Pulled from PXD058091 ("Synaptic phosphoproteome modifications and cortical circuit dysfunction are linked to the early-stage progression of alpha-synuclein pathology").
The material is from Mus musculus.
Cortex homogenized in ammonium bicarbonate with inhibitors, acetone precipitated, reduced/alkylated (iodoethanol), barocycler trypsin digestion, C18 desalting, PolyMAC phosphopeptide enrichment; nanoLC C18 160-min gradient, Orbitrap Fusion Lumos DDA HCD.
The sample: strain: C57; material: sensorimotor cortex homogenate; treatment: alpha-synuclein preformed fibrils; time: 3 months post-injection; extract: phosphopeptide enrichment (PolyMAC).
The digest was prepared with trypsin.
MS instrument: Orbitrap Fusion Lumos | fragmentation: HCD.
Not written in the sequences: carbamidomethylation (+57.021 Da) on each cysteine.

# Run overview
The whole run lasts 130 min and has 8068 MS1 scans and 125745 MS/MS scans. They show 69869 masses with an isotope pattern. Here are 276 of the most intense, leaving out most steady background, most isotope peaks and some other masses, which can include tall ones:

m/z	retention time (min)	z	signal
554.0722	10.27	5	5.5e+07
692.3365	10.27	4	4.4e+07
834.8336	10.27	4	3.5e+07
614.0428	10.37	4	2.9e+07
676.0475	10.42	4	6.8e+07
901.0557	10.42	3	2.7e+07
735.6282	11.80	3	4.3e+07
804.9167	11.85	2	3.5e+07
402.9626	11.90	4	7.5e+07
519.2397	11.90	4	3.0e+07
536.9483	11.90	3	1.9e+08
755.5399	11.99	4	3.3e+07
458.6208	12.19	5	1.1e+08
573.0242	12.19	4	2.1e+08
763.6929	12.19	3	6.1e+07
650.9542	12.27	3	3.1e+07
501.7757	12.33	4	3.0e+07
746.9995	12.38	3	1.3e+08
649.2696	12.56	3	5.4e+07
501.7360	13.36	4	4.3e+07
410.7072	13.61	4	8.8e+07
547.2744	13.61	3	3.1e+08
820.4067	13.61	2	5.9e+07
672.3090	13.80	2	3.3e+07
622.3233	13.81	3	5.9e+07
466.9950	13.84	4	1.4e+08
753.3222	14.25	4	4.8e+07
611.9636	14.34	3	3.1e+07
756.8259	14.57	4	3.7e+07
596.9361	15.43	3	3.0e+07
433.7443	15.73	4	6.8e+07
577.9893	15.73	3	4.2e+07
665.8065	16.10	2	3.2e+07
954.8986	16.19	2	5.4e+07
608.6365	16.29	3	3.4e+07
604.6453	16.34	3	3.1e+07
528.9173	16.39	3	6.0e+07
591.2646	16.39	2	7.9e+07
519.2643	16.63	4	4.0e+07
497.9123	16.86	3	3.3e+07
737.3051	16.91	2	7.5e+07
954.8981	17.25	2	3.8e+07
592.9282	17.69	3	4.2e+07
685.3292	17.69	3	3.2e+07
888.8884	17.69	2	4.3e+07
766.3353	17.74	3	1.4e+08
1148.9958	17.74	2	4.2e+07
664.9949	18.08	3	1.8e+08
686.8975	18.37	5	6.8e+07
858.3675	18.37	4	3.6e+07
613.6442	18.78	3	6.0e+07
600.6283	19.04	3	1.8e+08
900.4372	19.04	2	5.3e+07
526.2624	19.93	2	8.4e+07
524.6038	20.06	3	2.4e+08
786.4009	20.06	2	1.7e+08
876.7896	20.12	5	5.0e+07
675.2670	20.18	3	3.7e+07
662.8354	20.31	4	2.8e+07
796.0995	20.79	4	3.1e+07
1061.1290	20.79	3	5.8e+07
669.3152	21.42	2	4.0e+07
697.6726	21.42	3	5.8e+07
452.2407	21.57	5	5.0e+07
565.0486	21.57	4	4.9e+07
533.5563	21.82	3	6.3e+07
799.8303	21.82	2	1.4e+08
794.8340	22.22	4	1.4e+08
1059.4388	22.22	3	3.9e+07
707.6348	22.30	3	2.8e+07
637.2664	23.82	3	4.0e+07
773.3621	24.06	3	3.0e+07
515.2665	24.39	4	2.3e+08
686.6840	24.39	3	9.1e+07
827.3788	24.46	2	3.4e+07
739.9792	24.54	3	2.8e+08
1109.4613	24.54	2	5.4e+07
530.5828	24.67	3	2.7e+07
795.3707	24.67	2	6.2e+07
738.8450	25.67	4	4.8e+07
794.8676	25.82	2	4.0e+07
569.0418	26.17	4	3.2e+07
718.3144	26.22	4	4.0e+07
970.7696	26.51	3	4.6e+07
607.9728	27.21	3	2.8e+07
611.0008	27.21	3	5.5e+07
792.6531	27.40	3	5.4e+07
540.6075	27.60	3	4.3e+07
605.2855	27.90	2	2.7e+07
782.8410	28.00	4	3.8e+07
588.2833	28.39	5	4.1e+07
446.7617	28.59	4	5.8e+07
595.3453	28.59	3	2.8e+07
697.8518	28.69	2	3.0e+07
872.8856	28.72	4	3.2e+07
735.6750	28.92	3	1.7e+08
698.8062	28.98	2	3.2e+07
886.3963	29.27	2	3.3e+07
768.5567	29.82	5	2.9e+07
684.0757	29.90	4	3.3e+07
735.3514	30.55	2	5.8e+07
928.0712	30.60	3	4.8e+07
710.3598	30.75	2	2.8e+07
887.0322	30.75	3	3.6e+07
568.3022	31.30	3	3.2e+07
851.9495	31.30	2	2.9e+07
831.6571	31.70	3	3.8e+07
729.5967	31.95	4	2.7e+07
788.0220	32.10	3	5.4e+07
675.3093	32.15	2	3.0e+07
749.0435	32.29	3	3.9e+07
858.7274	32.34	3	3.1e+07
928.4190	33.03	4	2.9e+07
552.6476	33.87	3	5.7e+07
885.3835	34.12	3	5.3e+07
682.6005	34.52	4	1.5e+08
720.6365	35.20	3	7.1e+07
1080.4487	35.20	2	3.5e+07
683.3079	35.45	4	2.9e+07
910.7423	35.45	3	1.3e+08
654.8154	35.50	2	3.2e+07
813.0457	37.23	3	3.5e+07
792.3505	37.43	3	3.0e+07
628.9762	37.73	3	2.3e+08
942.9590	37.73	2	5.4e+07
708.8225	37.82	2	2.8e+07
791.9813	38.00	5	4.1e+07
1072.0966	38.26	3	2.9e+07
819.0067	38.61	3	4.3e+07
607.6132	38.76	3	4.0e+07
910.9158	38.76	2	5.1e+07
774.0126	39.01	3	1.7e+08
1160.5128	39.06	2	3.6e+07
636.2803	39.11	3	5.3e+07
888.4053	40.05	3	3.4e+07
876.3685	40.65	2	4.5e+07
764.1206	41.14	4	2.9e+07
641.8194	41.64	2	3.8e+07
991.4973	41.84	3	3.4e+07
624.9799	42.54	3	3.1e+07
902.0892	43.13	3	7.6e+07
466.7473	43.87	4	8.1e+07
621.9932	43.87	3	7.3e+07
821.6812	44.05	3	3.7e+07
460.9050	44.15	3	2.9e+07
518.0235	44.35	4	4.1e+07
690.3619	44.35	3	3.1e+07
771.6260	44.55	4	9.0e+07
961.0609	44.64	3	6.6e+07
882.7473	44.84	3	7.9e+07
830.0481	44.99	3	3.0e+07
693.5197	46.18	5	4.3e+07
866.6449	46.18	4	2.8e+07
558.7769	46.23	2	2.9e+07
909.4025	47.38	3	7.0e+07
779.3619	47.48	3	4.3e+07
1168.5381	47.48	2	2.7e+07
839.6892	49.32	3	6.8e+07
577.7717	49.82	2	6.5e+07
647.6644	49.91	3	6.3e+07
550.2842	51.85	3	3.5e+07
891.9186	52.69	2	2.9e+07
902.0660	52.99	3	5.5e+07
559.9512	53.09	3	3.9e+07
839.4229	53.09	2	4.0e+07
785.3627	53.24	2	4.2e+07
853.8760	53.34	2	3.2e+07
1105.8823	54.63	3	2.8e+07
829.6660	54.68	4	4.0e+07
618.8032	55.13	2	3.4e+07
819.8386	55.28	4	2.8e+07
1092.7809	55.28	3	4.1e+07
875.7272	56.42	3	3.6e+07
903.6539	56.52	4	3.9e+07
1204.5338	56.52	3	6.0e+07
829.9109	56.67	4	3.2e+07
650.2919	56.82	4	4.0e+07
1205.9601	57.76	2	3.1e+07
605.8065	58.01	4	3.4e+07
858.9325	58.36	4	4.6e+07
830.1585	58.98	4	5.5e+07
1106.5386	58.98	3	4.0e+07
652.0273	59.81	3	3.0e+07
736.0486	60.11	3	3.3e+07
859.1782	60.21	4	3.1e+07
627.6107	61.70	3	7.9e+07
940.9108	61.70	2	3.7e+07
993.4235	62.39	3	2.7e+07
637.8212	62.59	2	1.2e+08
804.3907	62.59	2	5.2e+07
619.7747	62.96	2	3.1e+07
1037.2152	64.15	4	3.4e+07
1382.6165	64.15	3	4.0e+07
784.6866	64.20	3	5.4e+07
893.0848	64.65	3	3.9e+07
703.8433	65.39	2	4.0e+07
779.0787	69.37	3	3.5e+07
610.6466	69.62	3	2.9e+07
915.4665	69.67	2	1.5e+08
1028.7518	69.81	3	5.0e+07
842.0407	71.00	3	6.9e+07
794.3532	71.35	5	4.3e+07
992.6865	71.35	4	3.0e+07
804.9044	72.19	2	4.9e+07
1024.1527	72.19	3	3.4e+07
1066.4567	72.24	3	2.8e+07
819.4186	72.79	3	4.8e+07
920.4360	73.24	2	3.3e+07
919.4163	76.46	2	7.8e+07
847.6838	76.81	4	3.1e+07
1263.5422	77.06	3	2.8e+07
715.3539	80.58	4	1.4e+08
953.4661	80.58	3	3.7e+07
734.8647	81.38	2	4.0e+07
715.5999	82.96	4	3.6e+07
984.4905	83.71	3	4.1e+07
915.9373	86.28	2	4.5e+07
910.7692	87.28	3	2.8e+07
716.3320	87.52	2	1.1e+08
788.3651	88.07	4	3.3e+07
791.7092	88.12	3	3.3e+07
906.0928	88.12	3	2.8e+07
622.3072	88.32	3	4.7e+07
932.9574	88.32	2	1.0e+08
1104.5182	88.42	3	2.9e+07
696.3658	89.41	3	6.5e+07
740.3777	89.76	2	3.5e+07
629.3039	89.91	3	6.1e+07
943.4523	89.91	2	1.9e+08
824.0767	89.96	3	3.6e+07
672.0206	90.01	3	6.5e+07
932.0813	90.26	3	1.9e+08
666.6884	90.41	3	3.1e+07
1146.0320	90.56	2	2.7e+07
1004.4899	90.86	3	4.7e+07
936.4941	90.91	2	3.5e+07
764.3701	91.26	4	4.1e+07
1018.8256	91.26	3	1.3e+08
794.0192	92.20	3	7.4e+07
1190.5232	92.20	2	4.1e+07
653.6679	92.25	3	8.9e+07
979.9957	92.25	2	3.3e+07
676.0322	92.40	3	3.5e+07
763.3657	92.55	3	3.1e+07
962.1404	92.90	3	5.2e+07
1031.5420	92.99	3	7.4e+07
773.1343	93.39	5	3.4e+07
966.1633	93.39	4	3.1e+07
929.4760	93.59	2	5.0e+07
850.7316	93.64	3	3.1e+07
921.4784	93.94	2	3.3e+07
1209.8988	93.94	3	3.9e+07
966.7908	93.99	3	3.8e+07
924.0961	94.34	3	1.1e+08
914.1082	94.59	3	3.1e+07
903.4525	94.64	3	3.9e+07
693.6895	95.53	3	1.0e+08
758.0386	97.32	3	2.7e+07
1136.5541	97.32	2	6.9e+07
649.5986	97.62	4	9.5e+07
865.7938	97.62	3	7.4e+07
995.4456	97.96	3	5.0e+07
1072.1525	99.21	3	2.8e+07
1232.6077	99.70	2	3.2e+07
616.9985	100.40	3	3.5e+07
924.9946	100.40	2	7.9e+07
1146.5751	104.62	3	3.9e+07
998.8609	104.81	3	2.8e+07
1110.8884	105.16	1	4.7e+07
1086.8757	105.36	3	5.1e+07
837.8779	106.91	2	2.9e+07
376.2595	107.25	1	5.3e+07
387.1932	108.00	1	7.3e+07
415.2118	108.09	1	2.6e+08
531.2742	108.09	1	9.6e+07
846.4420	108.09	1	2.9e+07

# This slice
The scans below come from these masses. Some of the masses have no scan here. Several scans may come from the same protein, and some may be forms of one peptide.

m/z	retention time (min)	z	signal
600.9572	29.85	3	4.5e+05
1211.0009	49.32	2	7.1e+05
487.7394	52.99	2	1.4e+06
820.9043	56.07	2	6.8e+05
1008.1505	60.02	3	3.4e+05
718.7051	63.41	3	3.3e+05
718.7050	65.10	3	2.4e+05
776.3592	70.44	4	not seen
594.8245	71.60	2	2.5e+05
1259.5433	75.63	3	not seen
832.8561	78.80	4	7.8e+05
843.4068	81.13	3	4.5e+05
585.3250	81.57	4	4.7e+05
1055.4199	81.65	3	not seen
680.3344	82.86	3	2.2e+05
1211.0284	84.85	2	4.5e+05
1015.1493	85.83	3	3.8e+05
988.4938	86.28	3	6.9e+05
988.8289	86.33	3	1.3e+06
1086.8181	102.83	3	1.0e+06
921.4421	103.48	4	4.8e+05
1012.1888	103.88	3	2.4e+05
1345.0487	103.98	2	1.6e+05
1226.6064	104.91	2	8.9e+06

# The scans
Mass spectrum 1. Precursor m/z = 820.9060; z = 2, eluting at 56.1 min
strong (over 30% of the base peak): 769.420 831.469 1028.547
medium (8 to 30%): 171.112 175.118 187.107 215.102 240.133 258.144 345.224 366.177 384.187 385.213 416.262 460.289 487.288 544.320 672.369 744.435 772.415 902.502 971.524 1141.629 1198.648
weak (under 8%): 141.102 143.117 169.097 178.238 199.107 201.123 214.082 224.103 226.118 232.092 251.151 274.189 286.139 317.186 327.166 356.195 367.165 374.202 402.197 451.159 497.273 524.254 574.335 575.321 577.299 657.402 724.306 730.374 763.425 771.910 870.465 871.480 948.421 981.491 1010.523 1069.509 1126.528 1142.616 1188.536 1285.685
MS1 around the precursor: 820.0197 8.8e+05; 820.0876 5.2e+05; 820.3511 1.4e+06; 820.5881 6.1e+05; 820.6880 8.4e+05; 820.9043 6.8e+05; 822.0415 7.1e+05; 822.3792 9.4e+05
Fragment matches:
175.118 → y1 +R
274.189 → y2 +V
345.224 → y3 +A
416.262 → y4 +A
544.320 → y5 +Q
657.402 → y6 +I
744.435 → y7 +S
831.469 → y8 +S
902.502 → y9 +A
1069.509 → y10 +S(ph)
1126.528 → y11 +G
171.112 → b2 +LG
258.144 → b3 +S
402.197 → b5 +SG
971.524 → y10-H3PO4
1028.547 → y11-H3PO4
1141.629 → y12-H3PO4
1198.648 → y13-H3PO4
1285.685 → y14-H3PO4
240.133 → b3-H2O
327.166 → b4-H2O
384.187 → b5-H2O
497.273 → b6-H2O
143.117 → a2
374.202 → a5
771.910 → prec-H3PO4(2+)
201.123 → int SI
214.082 → int GSS-H2O
232.092 → int GSS
772.415 → prec-H3PO4(2+) isotope
Likeliest peptide: LGSSGLGS(ph)ASSIQAAVR
Match confidence: very high, 99%
Protein: E3 ubiquitin-protein ligase HUWE1 (Huwe1, Q7TMY8)

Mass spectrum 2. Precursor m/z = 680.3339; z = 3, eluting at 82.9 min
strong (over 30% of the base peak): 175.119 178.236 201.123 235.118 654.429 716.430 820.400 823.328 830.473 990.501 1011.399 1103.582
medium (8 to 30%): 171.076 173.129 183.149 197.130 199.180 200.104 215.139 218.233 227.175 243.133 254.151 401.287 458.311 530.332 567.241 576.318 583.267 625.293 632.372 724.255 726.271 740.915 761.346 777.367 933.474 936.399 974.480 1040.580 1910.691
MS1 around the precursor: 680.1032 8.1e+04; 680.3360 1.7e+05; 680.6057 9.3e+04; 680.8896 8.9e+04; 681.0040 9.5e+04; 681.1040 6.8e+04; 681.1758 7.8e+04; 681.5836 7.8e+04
Fragment matches:
175.119 → y1 +R
401.287 → y3 +LI
530.332 → y4 +E
716.430 → y6 +SV
830.473 → y7 +N
990.501 → y8 +C
1103.582 → y9 +L
724.255 → b6
823.328 → b7 +V
936.399 → b8 +I
Likeliest peptide: KTS(ph)DPDVILCNSVELIR
Match confidence: low, 55%
Other contenders: KT(ph)SDPDVILCNSVELIR [low, 45%]
Localization is not certain.
Protein: Probable RNA polymerase II nuclear localization protein SLC7A6OS (Slc7a6os, Q7TPE5)
Apparently also in the isolation window: SNHEEEVADLLAQIQASHITVERK/4 at m/z 680.10, with y5 632.372, b6 726.271, b9 1011.399, y9 1040.580

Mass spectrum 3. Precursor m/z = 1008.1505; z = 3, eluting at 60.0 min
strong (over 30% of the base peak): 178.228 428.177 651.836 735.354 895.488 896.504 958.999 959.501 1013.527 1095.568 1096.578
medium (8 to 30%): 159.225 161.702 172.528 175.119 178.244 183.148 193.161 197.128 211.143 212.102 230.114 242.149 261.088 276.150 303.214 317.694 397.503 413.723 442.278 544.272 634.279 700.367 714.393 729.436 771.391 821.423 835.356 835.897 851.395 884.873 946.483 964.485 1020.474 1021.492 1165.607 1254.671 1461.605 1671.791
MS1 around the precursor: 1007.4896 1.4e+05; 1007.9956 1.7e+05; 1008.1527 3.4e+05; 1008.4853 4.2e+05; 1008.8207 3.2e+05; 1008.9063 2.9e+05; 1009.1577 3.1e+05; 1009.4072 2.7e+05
Fragment matches:
276.150 → y2 +EK
735.354 → y6
1020.474 → y9 +GLD
884.873 → y15(2+)
544.272 → b5
700.367 → b7 +GV
771.391 → b8 +A
1013.527 → b10 +LE
1254.671 → b12 +IQ
835.897 → y15-H3PO4(2+)
1021.492 → b19-H2O(2+)
1095.568 → b21-H3PO4(2+)
Likeliest peptide: AKTQDGVALEIQPLNS(ph)QEGLDSEDKEK
Match confidence: high, 90%
Protein: Plasma membrane calcium-transporting ATPase 4 (Atp2b4, Q6Q477)

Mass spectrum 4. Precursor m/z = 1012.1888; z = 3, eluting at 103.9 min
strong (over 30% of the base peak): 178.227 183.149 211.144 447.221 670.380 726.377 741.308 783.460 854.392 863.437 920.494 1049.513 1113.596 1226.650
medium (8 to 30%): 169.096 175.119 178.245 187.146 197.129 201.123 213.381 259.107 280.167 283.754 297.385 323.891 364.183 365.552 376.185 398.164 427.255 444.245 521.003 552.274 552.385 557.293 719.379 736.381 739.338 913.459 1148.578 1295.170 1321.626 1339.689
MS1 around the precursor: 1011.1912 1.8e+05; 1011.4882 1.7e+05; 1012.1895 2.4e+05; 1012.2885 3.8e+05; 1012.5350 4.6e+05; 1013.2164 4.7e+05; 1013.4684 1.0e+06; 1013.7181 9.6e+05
Fragment matches:
175.119 → y1 +R
719.379 → y7
913.459 → y9 +GH
1113.596 → y11 +SL
557.293 → y11(2+)
1226.650 → y12 +L
670.380 → y13(2+) +I
376.185 → b3 +(ac)-SFV
447.221 → b4 +A
739.338 → b6 +YE
259.107 → b2-H2O
Likeliest peptide: (ac)-SFVAYEELIKEGDTAILSLGHGSMVAVR
Match confidence: high, 90%
Protein: tRNA (adenine(58)-N(1))-methyltransferase catalytic subunit TRMT61A (Trmt61a, Q80XC2)

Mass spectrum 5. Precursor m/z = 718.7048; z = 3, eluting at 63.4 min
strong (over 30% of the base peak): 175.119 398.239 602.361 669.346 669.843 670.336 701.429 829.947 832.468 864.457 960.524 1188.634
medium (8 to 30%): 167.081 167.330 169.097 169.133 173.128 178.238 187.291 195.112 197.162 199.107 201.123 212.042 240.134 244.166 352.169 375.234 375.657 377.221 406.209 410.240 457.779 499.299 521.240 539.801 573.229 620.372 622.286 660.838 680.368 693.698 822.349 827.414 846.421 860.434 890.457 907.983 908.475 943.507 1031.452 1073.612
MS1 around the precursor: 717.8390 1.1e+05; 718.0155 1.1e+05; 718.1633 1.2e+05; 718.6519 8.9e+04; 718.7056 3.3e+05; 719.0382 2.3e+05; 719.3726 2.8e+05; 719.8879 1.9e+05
Fragment matches:
175.119 → y1 +R
375.234 → y3 +SL
602.361 → y5 +NI
701.429 → y6 +V
832.468 → y7 +M
960.524 → y8 +Q
1073.612 → y9 +L
1188.634 → y10 +D
829.947 → y15(2+)
943.507 → y8-NH3
864.457 → y16-H3PO4(2+)
398.239 → b4-H3PO4
173.128 → int IS-CO
199.107 → int PT
201.123 → int IS
Likeliest peptide: KISS(ph)PTGSKDLQMVNISLR
Match confidence: high, 95%
Protein: Prohibitin-2 (Phb2, O35129)

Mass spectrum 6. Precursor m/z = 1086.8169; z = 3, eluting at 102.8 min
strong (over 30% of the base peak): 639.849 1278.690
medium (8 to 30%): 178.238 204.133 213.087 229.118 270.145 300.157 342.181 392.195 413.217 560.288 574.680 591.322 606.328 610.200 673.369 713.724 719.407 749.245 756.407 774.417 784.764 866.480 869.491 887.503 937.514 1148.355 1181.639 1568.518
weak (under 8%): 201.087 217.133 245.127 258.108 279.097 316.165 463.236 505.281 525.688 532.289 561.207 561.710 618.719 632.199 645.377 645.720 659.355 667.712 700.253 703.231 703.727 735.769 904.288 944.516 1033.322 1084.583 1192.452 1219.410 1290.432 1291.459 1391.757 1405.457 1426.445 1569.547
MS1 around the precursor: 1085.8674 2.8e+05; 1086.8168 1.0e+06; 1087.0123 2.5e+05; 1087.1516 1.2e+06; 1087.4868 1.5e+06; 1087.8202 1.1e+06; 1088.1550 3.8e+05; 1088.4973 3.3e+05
Fragment matches:
204.133 → y2 +GK
392.195 → y4 +GM
505.281 → y5 +I
606.328 → y6 +T
719.407 → y7 +L
866.480 → y8 +F
937.514 → y9 +A
1084.583 → y10 +F
1181.639 → y11 +P
591.322 → y11(2+)
1278.690 → y12 +P
639.849 → y12(2+)
1391.757 → y13 +L
279.097 → b2 +YD
1426.445 → b13
713.724 → b13(2+)
749.245 → b14(2+) +A
1568.518 → b15 +A
784.764 → b15(2+)
700.253 → b14-H3PO4(2+)
735.769 → b15-H3PO4(2+)
201.087 → int AE
213.087 → int DP
217.133 → int PF-CO
229.118 → int VE
245.127 → int PF
258.108 → int GAE
300.157 → int AVE
316.165 → int PFA
342.181 → int PPF
413.217 → int PPFA
463.236 → int PFAF
560.288 → int PPFAF
673.369 → int PPFAFL
Likeliest peptide: YDPDSGHDS(ph)GAEDAAVEALPPFAFLTIGMGK
Match confidence: low, 50%
Other contenders: YDPDS(ph)GHDSGAEDAAVEALPPFAFLTIGMGK [low, 50%]
Localization is not certain.
Protein: Tripartite motif-containing protein 46 (Trim46, Q7TNM2)

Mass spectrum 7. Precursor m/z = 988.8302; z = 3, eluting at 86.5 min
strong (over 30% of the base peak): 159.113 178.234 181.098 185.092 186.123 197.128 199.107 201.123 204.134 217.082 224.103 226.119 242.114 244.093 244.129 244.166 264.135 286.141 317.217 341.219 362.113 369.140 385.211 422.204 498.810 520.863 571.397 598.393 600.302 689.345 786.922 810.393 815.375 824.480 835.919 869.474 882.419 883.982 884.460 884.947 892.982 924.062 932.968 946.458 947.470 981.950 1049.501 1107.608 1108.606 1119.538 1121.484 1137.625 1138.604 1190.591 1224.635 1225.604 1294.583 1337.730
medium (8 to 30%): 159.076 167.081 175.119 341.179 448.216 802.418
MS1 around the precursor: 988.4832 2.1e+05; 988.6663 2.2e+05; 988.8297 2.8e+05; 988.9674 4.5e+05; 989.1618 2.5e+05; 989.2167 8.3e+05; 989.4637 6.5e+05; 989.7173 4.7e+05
Fragment matches:
244.166 → y2 +PK
341.219 → y3 +P
824.480 → y8
1137.625 → y11 +PES
1224.635 → y12 +S
1337.730 → y13 +L
159.076 → b2 +AS
Likeliest peptide: ASGQSFEVILKS(ph)PSDLSPESPVLSSPPK picked at isotope +1
Match confidence: very low, 35%
Other contenders: ASGQS(ph)FEVILKSPSDLSPESPVLSSPPK picked at isotope +1 [very low, 30%]; something unlisted [very low, 35%]
Localization is not certain.
Protein: Stathmin-3 (Stmn3, O70166), if the peptide is right

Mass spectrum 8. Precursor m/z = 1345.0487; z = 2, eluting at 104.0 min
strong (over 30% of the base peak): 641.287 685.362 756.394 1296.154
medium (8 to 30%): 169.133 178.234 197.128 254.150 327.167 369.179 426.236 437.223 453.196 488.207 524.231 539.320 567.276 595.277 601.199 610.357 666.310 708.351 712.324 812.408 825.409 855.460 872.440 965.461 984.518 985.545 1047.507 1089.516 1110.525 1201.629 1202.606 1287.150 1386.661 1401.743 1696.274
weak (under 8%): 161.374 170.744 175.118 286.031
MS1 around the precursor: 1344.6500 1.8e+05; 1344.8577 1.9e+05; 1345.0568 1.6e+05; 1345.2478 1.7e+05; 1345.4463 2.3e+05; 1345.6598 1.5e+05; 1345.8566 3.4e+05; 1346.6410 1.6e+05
Fragment matches: nothing assigned
Likeliest peptide: no peptide assigned

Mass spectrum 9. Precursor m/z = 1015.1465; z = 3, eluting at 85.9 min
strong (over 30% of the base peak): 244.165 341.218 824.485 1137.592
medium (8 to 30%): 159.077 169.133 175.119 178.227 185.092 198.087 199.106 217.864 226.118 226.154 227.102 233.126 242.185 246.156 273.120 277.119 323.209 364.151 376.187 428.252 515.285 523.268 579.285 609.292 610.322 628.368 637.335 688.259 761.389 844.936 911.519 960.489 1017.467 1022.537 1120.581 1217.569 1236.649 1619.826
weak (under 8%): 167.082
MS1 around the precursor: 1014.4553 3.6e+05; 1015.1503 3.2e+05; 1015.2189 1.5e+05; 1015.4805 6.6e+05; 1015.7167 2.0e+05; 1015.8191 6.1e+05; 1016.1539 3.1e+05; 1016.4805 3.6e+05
Fragment matches:
244.165 → y2 +PK
341.218 → y3 +P
428.252 → y4 +S
515.285 → y5 +S
628.368 → y6 +L
824.485 → y8 +PV
1217.569 → y11 +PES(ph)
609.292 → y11(2+)
159.077 → b2 +AS
226.154 → y2-H2O
323.209 → y3-H2O
1022.537 → y10-H3PO4
761.389 → y15-H3PO4(2+)
198.087 → b3-H2O
167.082 → int PS-H2O
185.092 → int PS
199.106 → int PE-CO
227.102 → int PE
242.185 → int LK
273.120 → int SGQ
277.119 → int FE
364.151 → int SFE
376.187 → int FEV
Likeliest peptide: ASGQSFEVILKS(ph)PSDLSPES(ph)PVLSSPPK
Match confidence: very low, 20%
Other contenders: ASGQSFEVILKSPSDLS(ph)PES(ph)PVLSSPPK [very low, 15%]; ASGQSFEVILKS(ph)PSDLS(ph)PESPVLSSPPK [very low, 15%]; ASGQS(ph)FEVILKSPSDLSPES(ph)PVLSSPPK [very low, 10%]; something unlisted [low, 40%]
Localization is not certain.
Protein: Stathmin-3 (Stmn3, O70166), if the peptide is right

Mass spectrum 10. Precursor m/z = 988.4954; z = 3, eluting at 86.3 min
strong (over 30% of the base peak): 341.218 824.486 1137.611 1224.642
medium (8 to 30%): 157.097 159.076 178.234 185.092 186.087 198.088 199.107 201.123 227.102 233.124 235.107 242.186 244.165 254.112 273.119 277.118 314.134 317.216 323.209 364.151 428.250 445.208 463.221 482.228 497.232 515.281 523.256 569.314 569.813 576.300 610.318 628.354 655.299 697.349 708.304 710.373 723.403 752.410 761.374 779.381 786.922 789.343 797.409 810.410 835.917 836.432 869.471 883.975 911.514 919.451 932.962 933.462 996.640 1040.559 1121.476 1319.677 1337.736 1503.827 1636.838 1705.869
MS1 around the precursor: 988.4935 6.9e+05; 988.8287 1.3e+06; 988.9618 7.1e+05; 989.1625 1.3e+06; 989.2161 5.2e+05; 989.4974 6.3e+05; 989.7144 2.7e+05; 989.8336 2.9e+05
Fragment matches:
244.165 → y2 +PK
341.218 → y3 +P
428.250 → y4 +S
515.281 → y5 +S
824.486 → y8 +PVL
911.514 → y9 +S
1040.559 → y10 +E
1137.611 → y11 +P
569.314 → y11(2+)
1224.642 → y12 +S
1337.736 → y13 +L
1636.838 → y16 +PSD
159.076 → b2 +AS
919.451 → b9
323.209 → y3-H2O
810.410 → y16-NH3(2+)
1705.869 → y17-H3PO4
198.088 → b3-H2O
789.343 → b8-NH3
157.097 → int PS-CO
185.092 → int PS
186.087 → int GQ
199.107 → int PE-CO
201.123 → int LS
227.102 → int PE
235.107 → int SF
242.186 → int LK
273.119 → int SGQ
277.118 → int FE
314.134 → int SPE
364.151 → int SFE
463.221 → int SFEV
Likeliest peptide: ASGQSFEVILKS(ph)PSDLSPESPVLSSPPK
Match confidence: high, 95%
Protein: Stathmin-3 (Stmn3, O70166)

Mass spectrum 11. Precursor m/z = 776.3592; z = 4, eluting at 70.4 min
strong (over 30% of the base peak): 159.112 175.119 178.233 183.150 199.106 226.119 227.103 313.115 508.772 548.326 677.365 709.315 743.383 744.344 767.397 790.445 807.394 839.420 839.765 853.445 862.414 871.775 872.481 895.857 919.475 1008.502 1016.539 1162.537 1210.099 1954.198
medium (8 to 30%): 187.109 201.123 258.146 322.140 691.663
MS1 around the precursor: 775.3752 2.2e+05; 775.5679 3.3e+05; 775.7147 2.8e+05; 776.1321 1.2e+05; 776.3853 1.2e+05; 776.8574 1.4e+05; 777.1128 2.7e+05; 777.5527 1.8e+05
Fragment matches:
175.119 → y1 +R
677.365 → y5
790.445 → y6 +L
1016.539 → y8 +PE
508.772 → y8(2+)
Likeliest peptide: ALQSHSS(ph)PECKEEPEPLSPELEYIPR
Match confidence: very low, 30%
Other contenders: ALQSHSSPECKEEPEPLS(ph)PELEYIPR [very low, 15%]; ALQSHS(ph)SPECKEEPEPLSPELEYIPR [very low, 5%]; ALQS(ph)HSSPECKEEPEPLSPELEYIPR [very low, 5%]; something unlisted [low, 45%]
Localization is not certain.
Protein: Probable thioesterase PNKD (Pnkd, Q69ZP3), if the peptide is right

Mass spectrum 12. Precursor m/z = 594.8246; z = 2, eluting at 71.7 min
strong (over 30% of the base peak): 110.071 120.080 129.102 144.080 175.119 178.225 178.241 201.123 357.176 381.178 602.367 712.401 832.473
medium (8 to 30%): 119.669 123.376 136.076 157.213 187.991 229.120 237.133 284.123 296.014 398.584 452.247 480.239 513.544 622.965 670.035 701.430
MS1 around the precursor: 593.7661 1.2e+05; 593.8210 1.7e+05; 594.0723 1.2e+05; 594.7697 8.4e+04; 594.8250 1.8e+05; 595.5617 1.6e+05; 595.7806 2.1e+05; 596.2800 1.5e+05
Relative to scan 5, this peptide measures about 965.46 Da lighter. The peaks in common include that scan's y1, y5, y6 and y7.
Fragment matches:
175.119 → y1 +R
602.367 → y5
701.430 → y6 +V
832.473 → y7 +M
229.120 → b2 +DL
357.176 → b3 +Q
201.123 → a2
Likeliest peptide: DLQMVNISLR
Match confidence: very high, 99%
Protein: Prohibitin-2 (Phb2, O35129)

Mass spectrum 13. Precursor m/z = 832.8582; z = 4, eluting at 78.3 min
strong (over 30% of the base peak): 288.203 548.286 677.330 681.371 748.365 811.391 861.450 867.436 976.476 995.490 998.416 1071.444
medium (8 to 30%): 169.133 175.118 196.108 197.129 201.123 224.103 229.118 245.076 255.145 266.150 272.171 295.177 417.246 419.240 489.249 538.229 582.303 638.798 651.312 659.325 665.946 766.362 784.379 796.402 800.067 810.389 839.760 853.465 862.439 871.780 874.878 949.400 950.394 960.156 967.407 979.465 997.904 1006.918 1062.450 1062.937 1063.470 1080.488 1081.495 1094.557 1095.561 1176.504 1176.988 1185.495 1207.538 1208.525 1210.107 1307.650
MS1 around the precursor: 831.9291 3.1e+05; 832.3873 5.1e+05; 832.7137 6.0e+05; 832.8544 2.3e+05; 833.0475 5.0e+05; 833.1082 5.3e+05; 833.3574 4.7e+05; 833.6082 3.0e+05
Fragment matches:
175.118 → y1 +R
288.203 → y2 +L
417.246 → y3 +E
548.286 → y4 +M
677.330 → y5 +E
748.365 → y6 +A
861.450 → y7 +L
976.476 → y8 +D
659.325 → y5-H2O
1208.525 → b12-H3PO4
949.400 → b18-H3PO4(2+)
1006.918 → b19-H3PO4(2+)
1071.444 → b20-H3PO4(2+)
1185.495 → b22-H3PO4(2+)
Likeliest peptide: EAGHGS(ph)DKEDISRDTEGMDEIDLAEMELR
Match confidence: low, 60%
Other contenders: EAGHGSDKEDIS(ph)RDTEGMDEIDLAEMELR [very low, 15%]; EAGHGSDKEDISRDT(ph)EGMDEIDLAEMELR [very low, 10%]
Localization is not certain.
Protein: Plasma membrane calcium-transporting ATPase 4 (Atp2b4, Q6Q477)

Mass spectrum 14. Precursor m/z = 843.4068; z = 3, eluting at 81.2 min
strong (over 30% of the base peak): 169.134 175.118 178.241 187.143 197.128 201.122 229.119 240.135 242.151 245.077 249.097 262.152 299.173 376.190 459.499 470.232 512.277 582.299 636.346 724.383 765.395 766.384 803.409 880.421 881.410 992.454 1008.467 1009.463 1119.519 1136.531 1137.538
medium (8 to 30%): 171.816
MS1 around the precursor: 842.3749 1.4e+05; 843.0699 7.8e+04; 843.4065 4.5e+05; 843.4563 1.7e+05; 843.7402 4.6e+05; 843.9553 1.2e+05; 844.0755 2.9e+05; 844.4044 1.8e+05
Fragment matches:
175.118 → y1 +R
262.152 → y2 +S
376.190 → y3 +N
636.346 → y5 +FL
765.395 → y6 +E
880.421 → y7 +D
1008.467 → y8 +Q
1136.531 → y9 +Q
1119.519 → y9-NH3
240.135 → b3-H3PO4
1009.463 → y8 isotope
1137.538 → y9 isotope
Likeliest peptide: GLS(ph)VEKQDLQTLQQDEFLNSR
Match confidence: high, 85%
Other contenders: GLSVEKQDLQT(ph)LQQDEFLNSR [very low, 5%]
Localization is not certain.
Protein: Aftiphilin (Aftph, Q80WT5)

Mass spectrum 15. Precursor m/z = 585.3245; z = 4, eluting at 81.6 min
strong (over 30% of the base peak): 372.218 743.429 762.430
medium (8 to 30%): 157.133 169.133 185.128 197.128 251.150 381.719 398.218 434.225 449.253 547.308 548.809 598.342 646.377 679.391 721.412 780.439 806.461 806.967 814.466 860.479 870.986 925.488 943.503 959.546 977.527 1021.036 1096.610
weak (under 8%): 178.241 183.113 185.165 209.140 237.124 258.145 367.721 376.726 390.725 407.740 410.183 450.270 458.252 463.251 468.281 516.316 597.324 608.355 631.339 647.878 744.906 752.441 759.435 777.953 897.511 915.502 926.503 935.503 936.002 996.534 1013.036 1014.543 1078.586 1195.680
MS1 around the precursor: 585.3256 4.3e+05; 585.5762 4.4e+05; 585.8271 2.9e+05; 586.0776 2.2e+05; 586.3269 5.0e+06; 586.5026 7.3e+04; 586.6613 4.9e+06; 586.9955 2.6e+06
Fragment matches:
516.316 → y4
631.339 → y5 +D
759.435 → y6 +K
860.479 → y7 +T
959.546 → y8 +V
1096.610 → y9 +H
548.809 → y9(2+)
1195.680 → y10 +V
598.342 → y10(2+)
647.878 → y11(2+) +V
721.412 → y12(2+) +F
777.953 → y13(2+) +L
806.461 → y14(2+) +G
870.986 → y15(2+) +E
935.503 → y16(2+) +E
1021.036 → y18(2+) +GN
185.128 → b2 +IA
1078.586 → y9-H2O
926.503 → y16-H2O(2+)
157.133 → a2
806.967 → y14(2+) isotope
936.002 → y16(2+) isotope
Likeliest peptide: IALGNEEGLFVVHVTKDEIVR
Match confidence: very high, 99%
Protein: Serine/threonine-protein kinase MRCK alpha (Cdc42bpa, Q3UU96)

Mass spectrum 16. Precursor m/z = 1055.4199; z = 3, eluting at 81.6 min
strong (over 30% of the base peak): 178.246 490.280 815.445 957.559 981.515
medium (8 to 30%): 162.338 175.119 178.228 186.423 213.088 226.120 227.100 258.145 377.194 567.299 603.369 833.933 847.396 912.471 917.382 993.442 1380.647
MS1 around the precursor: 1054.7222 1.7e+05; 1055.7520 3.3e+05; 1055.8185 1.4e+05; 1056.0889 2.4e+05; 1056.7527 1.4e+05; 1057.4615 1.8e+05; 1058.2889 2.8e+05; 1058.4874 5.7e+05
Fragment matches:
175.119 → y1 +R
377.194 → y3 +MA
490.280 → y4 +L
603.369 → y5 +L
815.445 → y7 +PD
993.442 → b10
981.515 → y9-H3PO4
213.088 → int PD
Likeliest peptide: DMPHPLAGSSS(ph)EEAVGGDST(ph)PS(ph)PDLLMAR
Match confidence: very low, 25%
Other contenders: DMPHPLAGSSSEEAVGGDS(ph)T(ph)PS(ph)PDLLMAR [very low, 20%]; DMPHPLAGSSS(ph)EEAVGGDS(ph)TPS(ph)PDLLMAR [very low, 15%]; DMPHPLAGS(ph)SSEEAVGGDST(ph)PS(ph)PDLLMAR [very low, 5%]; something unlisted [very low, 35%]
Localization is not certain.
Protein: Sorting nexin-30 (Snx30, Q8CE50), if the peptide is right

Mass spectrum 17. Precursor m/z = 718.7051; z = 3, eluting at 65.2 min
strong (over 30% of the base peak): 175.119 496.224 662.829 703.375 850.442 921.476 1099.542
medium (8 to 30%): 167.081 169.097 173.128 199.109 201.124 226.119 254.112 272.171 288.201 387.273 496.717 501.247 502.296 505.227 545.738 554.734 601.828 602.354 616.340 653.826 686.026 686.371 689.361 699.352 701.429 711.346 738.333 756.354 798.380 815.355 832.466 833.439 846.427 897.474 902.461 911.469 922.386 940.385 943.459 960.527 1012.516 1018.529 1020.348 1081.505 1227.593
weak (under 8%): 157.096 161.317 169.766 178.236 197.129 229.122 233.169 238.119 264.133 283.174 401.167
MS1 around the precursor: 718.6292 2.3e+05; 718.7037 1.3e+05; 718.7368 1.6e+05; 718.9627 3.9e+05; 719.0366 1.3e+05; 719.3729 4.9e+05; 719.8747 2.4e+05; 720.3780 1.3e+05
The same precursor as scan 5, but 2 min later. The peaks in common include scan 5's y1, y5, y6, y7 and y8.
Fragment matches:
175.119 → y1 +R
288.201 → y2 +L
602.354 → y5 +NIS
701.429 → y6 +V
832.466 → y7 +M
960.527 → y8 +Q
496.224 → b4
1081.505 → b10
Likeliest peptide: KISS(ph)PTGSKDLQMVNISLR
Match confidence: low, 55%
Other contenders: KISSPTGS(ph)KDLQMVNISLR [very low, 15%]; KIS(ph)SPTGSKDLQMVNISLR [very low, 10%]; KISSPT(ph)GSKDLQMVNISLR [very low, 10%]
Localization is not certain.
Protein: Prohibitin-2 (Phb2, O35129)
Apparently also in the isolation window: IPQSTLSEFYPR/2 at m/z 719.37, with y2 272.171, y5 711.346, y6 798.380, y9 1099.542, y10 1227.593

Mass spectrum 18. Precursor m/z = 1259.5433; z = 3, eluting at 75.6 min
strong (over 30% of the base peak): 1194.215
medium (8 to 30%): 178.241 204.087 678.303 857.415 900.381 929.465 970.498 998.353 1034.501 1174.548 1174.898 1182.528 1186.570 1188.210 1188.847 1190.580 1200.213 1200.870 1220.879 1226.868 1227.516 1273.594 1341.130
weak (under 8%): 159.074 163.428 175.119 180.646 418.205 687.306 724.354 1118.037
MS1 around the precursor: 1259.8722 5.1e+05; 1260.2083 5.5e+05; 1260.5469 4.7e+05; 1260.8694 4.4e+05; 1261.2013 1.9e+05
Fragment matches:
175.119 → y1 +R
857.415 → y7
970.498 → y8 +I
1186.570 → y10 +TD
1273.594 → y11 +S
1034.501 → y21(2+)
1341.130 → y27(2+)
418.205 → b4
998.353 → b10-H3PO4
1226.868 → prec-H3PO4(3+)
Likeliest peptide: SSSRGS(ph)SEAS(ph)PSRDASPGGPGGPGFASTDISMYTLSR
Match confidence: very low, 15%
Other contenders: SSSRGSS(ph)EAS(ph)PSRDASPGGPGGPGFASTDISMYTLSR [very low, 15%]; S(ph)SSRGSSEAS(ph)PSRDASPGGPGGPGFASTDISMYTLSR [very low, 5%]; SSS(ph)RGSSEAS(ph)PSRDASPGGPGGPGFASTDISMYTLSR [very low, 5%]; something unlisted [low, 60%]
Localization is not certain.
Protein: Voltage-dependent calcium channel gamma-8 subunit (Cacng8, Q8VHW2), if the peptide is right

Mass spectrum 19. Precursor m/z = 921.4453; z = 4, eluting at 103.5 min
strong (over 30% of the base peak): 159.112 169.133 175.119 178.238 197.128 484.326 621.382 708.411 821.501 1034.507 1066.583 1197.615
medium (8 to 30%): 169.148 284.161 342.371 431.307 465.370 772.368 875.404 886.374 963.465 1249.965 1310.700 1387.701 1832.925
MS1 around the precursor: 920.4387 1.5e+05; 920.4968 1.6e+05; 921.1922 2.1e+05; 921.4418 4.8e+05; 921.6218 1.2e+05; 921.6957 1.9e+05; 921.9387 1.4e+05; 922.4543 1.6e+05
Fragment matches:
175.119 → y1 +R
484.326 → y4 +PVI
621.382 → y5 +H
708.411 → y6 +S
821.501 → y7 +L
1066.583 → y9 +NM
1197.615 → y10 +M
1310.700 → y11 +L
284.161 → b3 +SVP
963.465 → y17-H2O(2+)
159.112 → a2
169.133 → int VP-CO
197.128 → int VP
Likeliest peptide: SVPVSSGGEGETSPHSLEAS(ph)PLGQLMNMLSHPVIR picked at isotope +2
Match confidence: very low, 35%
Other contenders: SVPVSSGGEGETS(ph)PHSLEASPLGQLMNMLSHPVIR picked at isotope +2 [very low, 25%]; SVPVSSGGEGETSPHS(ph)LEASPLGQLMNMLSHPVIR picked at isotope +2 [very low, 5%]; SVPVSS(ph)GGEGETSPHSLEASPLGQLMNMLSHPVIR picked at isotope +2 [very low, 5%]; something unlisted [very low, 30%]
Localization is not certain.
Protein: E3 ubiquitin-protein ligase HUWE1 (Huwe1, Q7TMY8), if the peptide is right

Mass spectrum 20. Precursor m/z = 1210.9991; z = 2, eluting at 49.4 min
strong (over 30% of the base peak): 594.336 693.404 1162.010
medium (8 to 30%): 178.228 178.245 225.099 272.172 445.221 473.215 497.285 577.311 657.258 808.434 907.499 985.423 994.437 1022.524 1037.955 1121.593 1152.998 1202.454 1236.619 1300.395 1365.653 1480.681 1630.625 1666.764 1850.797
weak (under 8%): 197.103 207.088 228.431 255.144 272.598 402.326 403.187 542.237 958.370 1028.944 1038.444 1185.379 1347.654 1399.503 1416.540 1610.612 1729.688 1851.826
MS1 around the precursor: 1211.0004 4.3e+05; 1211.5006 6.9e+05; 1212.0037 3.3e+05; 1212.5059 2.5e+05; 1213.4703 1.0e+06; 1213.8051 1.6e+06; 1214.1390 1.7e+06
Fragment matches:
272.172 → y2 +PR
497.285 → y5 +GPA
594.336 → y6 +P
693.404 → y7 +V
808.434 → y8 +D
907.499 → y9 +V
1022.524 → y10 +D
1121.593 → y11 +V
1236.619 → y12 +D
1365.653 → y13 +E
1480.681 → y14 +D
1666.764 → y16 +GE
473.215 → b4
1185.379 → b10
1300.395 → b11 +D
255.144 → y2-NH3
577.311 → y6-NH3
1347.654 → y13-H2O
1850.797 → y18-H3PO4
994.437 → y19-H3PO4(2+)
1037.955 → y20-H3PO4(2+)
542.237 → b5-H3PO4
657.258 → b6-H3PO4
1630.625 → b15-H3PO4
1729.688 → b16-H3PO4
445.221 → a4
1162.010 → prec-H3PO4(2+)
197.103 → int SH-CO
207.088 → int SH-H2O
225.099 → int SH
Likeliest peptide: TFSHS(ph)DGEDEDVDVDVPGPAPR
Match confidence: very high, 99%
Protein: High affinity cAMP-specific and IBMX-insensitive 3',5'-cyclic phosphodiesterase 8A (Pde8a, O88502)

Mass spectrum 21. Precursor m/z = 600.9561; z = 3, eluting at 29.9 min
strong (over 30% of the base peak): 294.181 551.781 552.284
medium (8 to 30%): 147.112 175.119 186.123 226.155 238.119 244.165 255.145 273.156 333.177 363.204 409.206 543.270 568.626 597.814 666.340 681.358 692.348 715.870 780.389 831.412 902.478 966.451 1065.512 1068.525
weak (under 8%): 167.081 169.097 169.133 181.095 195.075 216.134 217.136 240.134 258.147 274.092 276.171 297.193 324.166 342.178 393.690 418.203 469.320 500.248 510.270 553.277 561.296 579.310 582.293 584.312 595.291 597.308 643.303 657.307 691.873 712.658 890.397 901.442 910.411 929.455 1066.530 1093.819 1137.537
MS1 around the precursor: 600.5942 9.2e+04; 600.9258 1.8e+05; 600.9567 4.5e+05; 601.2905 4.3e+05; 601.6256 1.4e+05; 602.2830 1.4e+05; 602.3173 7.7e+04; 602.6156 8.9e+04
Fragment matches:
147.112 → y1 +K
294.181 → y2 +F
409.206 → y3 +D
579.310 → y5 +GI
666.340 → y6 +S
780.389 → y8 +GG
966.451 → y10 +GE
1065.512 → y11 +V
597.308 → y12(2+) +K
681.358 → y14(2+) +PA
273.156 → b3 +GSK
418.203 → b8(2+)
276.171 → y2-H2O
561.296 → y5-H2O
715.870 → y15-H3PO4(2+)
255.145 → b3-H2O
342.178 → b4-H3PO4
510.270 → b6-H3PO4
595.291 → prec-NH3(3+)
297.193 → int PAK
Likeliest peptide: GSKS(ph)PAKVGEGGSGIDFK
Match confidence: very high, 98%
Protein: E3 ubiquitin-protein ligase HUWE1 (Huwe1, Q7TMY8)

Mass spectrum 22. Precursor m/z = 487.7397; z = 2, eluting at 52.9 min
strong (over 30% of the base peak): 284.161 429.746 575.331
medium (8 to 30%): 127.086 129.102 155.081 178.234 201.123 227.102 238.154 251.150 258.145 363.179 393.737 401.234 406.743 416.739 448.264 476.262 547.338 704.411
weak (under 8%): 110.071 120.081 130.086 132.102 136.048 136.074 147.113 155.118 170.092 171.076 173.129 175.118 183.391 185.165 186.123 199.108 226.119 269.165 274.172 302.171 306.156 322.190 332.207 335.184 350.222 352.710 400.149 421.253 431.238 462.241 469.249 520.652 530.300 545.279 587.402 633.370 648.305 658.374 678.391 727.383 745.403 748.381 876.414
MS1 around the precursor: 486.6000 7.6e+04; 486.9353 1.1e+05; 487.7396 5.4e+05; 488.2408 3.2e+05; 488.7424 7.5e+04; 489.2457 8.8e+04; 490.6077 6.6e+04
Fragment matches:
132.102 → y1 +L
400.149 → y3 +TS(ph)
155.081 → b2 +GP
226.119 → b3 +A
363.179 → b4 +H
476.262 → b5 +L
575.331 → b6 +V
201.123 → y2-H3PO4
302.171 → y3-H3PO4
658.374 → b7-H2O
745.403 → b8-H3PO4
127.086 → a2
335.184 → a4
448.264 → a5
547.338 → a6
306.156 → int PAH
322.190 → int AHL
350.222 → int HLV
110.071 → imm(H)
Likeliest peptide: GPAHLVTS(ph)L
Match confidence: high, 95%
Protein: Adhesion G protein-coupled receptor L3 (Adgrl3, Q80TS3)

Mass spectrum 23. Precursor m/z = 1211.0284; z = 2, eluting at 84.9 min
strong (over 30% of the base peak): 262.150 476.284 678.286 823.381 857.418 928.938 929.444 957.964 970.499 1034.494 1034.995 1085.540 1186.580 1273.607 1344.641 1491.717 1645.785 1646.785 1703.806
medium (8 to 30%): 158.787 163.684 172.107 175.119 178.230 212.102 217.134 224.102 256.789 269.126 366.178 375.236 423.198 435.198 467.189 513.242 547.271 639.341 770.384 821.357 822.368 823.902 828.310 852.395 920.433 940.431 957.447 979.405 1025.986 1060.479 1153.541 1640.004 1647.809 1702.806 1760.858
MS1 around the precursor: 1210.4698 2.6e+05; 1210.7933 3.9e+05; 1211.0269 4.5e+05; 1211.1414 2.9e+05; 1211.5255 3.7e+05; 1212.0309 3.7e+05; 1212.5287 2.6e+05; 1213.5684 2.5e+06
Fragment matches:
175.119 → y1 +R
262.150 → y2 +S
375.236 → y3 +L
476.284 → y4 +T
639.341 → y5 +Y
770.384 → y6 +M
857.418 → y7 +S
970.499 → y8 +I
1085.540 → y9 +D
1186.580 → y10 +T
1273.607 → y11 +S
1344.641 → y12 +A
1491.717 → y13 +F
1645.785 → y15 +PG
1702.806 → y16 +G
928.938 → y18(2+) +PG
957.447 → y19(2+) +G
1034.494 → y21(2+) +PG
920.433 → y18-NH3(2+)
1025.986 → y21-NH3(2+)
467.189 → b6-H3PO4
678.286 → b9-H3PO4
212.102 → int PGG
269.126 → int GGPG
366.178 → int PGGPG
423.198 → int PGGPGG
513.242 → int PGGPGF
929.444 → y18(2+) isotope
1034.995 → y21(2+) isotope
1646.785 → y15 isotope
Likeliest peptide: DAS(ph)PGGPGGPGFASTDISMYTLSR
Match confidence: very high, 99%
Protein: Voltage-dependent calcium channel gamma-8 subunit (Cacng8, Q8VHW2)

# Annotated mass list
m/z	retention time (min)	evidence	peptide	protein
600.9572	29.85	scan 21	GSKS(ph)PAKVGEGGSGIDFK	Huwe1
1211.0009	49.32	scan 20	TFSHS(ph)DGEDEDVDVDVPGPAPR	Pde8a
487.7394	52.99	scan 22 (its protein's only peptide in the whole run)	GPAHLVTS(ph)L	Adgrl3 (rests on one peptide)
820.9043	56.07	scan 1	LGSSGLGS(ph)ASSIQAAVR	Huwe1
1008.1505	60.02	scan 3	AKTQDGVALEIQPLNS(ph)QEGLDSEDKEK	Atp2b4
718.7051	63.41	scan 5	KISS(ph)PTGSKDLQMVNISLR	Phb2
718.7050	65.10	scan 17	KISS(ph)PTGSKDLQMVNISLR (site uncertain)	Phb2
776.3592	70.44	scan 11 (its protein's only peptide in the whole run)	ALQSHSS(ph)PECKEEPEPLSPELEYIPR (only a guess)	Pnkd, if the peptide is right (rests on one peptide)
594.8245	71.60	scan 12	DLQMVNISLR	Phb2
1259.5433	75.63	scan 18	SSSRGS(ph)SEAS(ph)PSRDASPGGPGGPGFASTDISMYTLSR (only a guess)	Cacng8, if the peptide is right
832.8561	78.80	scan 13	EAGHGS(ph)DKEDISRDTEGMDEIDLAEMELR (site uncertain)	Atp2b4
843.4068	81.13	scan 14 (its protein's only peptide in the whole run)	GLS(ph)VEKQDLQTLQQDEFLNSR (site uncertain)	Aftph (rests on one peptide)
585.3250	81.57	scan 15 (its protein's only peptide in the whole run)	IALGNEEGLFVVHVTKDEIVR	Cdc42bpa (rests on one peptide)
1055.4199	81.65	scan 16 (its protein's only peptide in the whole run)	DMPHPLAGSSS(ph)EEAVGGDST(ph)PS(ph)PDLLMAR (only a guess)	Snx30, if the peptide is right (rests on one peptide)
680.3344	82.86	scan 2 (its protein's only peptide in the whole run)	KTS(ph)DPDVILCNSVELIR (site uncertain)	Slc7a6os (rests on one peptide)
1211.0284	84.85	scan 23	DAS(ph)PGGPGGPGFASTDISMYTLSR	Cacng8
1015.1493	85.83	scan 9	ASGQSFEVILKS(ph)PSDLSPES(ph)PVLSSPPK (only a guess)	Stmn3, if the peptide is right
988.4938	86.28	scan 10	ASGQSFEVILKS(ph)PSDLSPESPVLSSPPK	Stmn3
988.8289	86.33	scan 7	ASGQSFEVILKS(ph)PSDLSPESPVLSSPPK picked at isotope +1 (only a guess)	Stmn3, if the peptide is right
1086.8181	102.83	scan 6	YDPDSGHDS(ph)GAEDAAVEALPPFAFLTIGMGK (site uncertain)	Trim46
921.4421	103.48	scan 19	SVPVSSGGEGETSPHSLEAS(ph)PLGQLMNMLSHPVIR picked at isotope +2 (only a guess)	Huwe1, if the peptide is right
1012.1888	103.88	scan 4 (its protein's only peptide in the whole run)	(ac)-SFVAYEELIKEGDTAILSLGHGSMVAVR	Trmt61a (rests on one peptide)
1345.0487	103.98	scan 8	unknown	-
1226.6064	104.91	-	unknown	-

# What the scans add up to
- Scans 1 and 21: 2 peptides of E3 ubiquitin-protein ligase HUWE1 (Huwe1, Q7TMY8). These scans cover residues 3554-3571 and 3751-3767 of its 4377 residues. Scan 19 may belong here too.
- Scans 3 and 13: 2 peptides of Plasma membrane calcium-transporting ATPase 4 (Atp2b4, Q6Q477). These scans cover residues 314-340 and 1060-1088 of its 1205 residues.
- Scans 5, 12 and 17: 2 peptides of Prohibitin-2 (Phb2, O35129). These scans cover residues 89-107 of its 299 residues.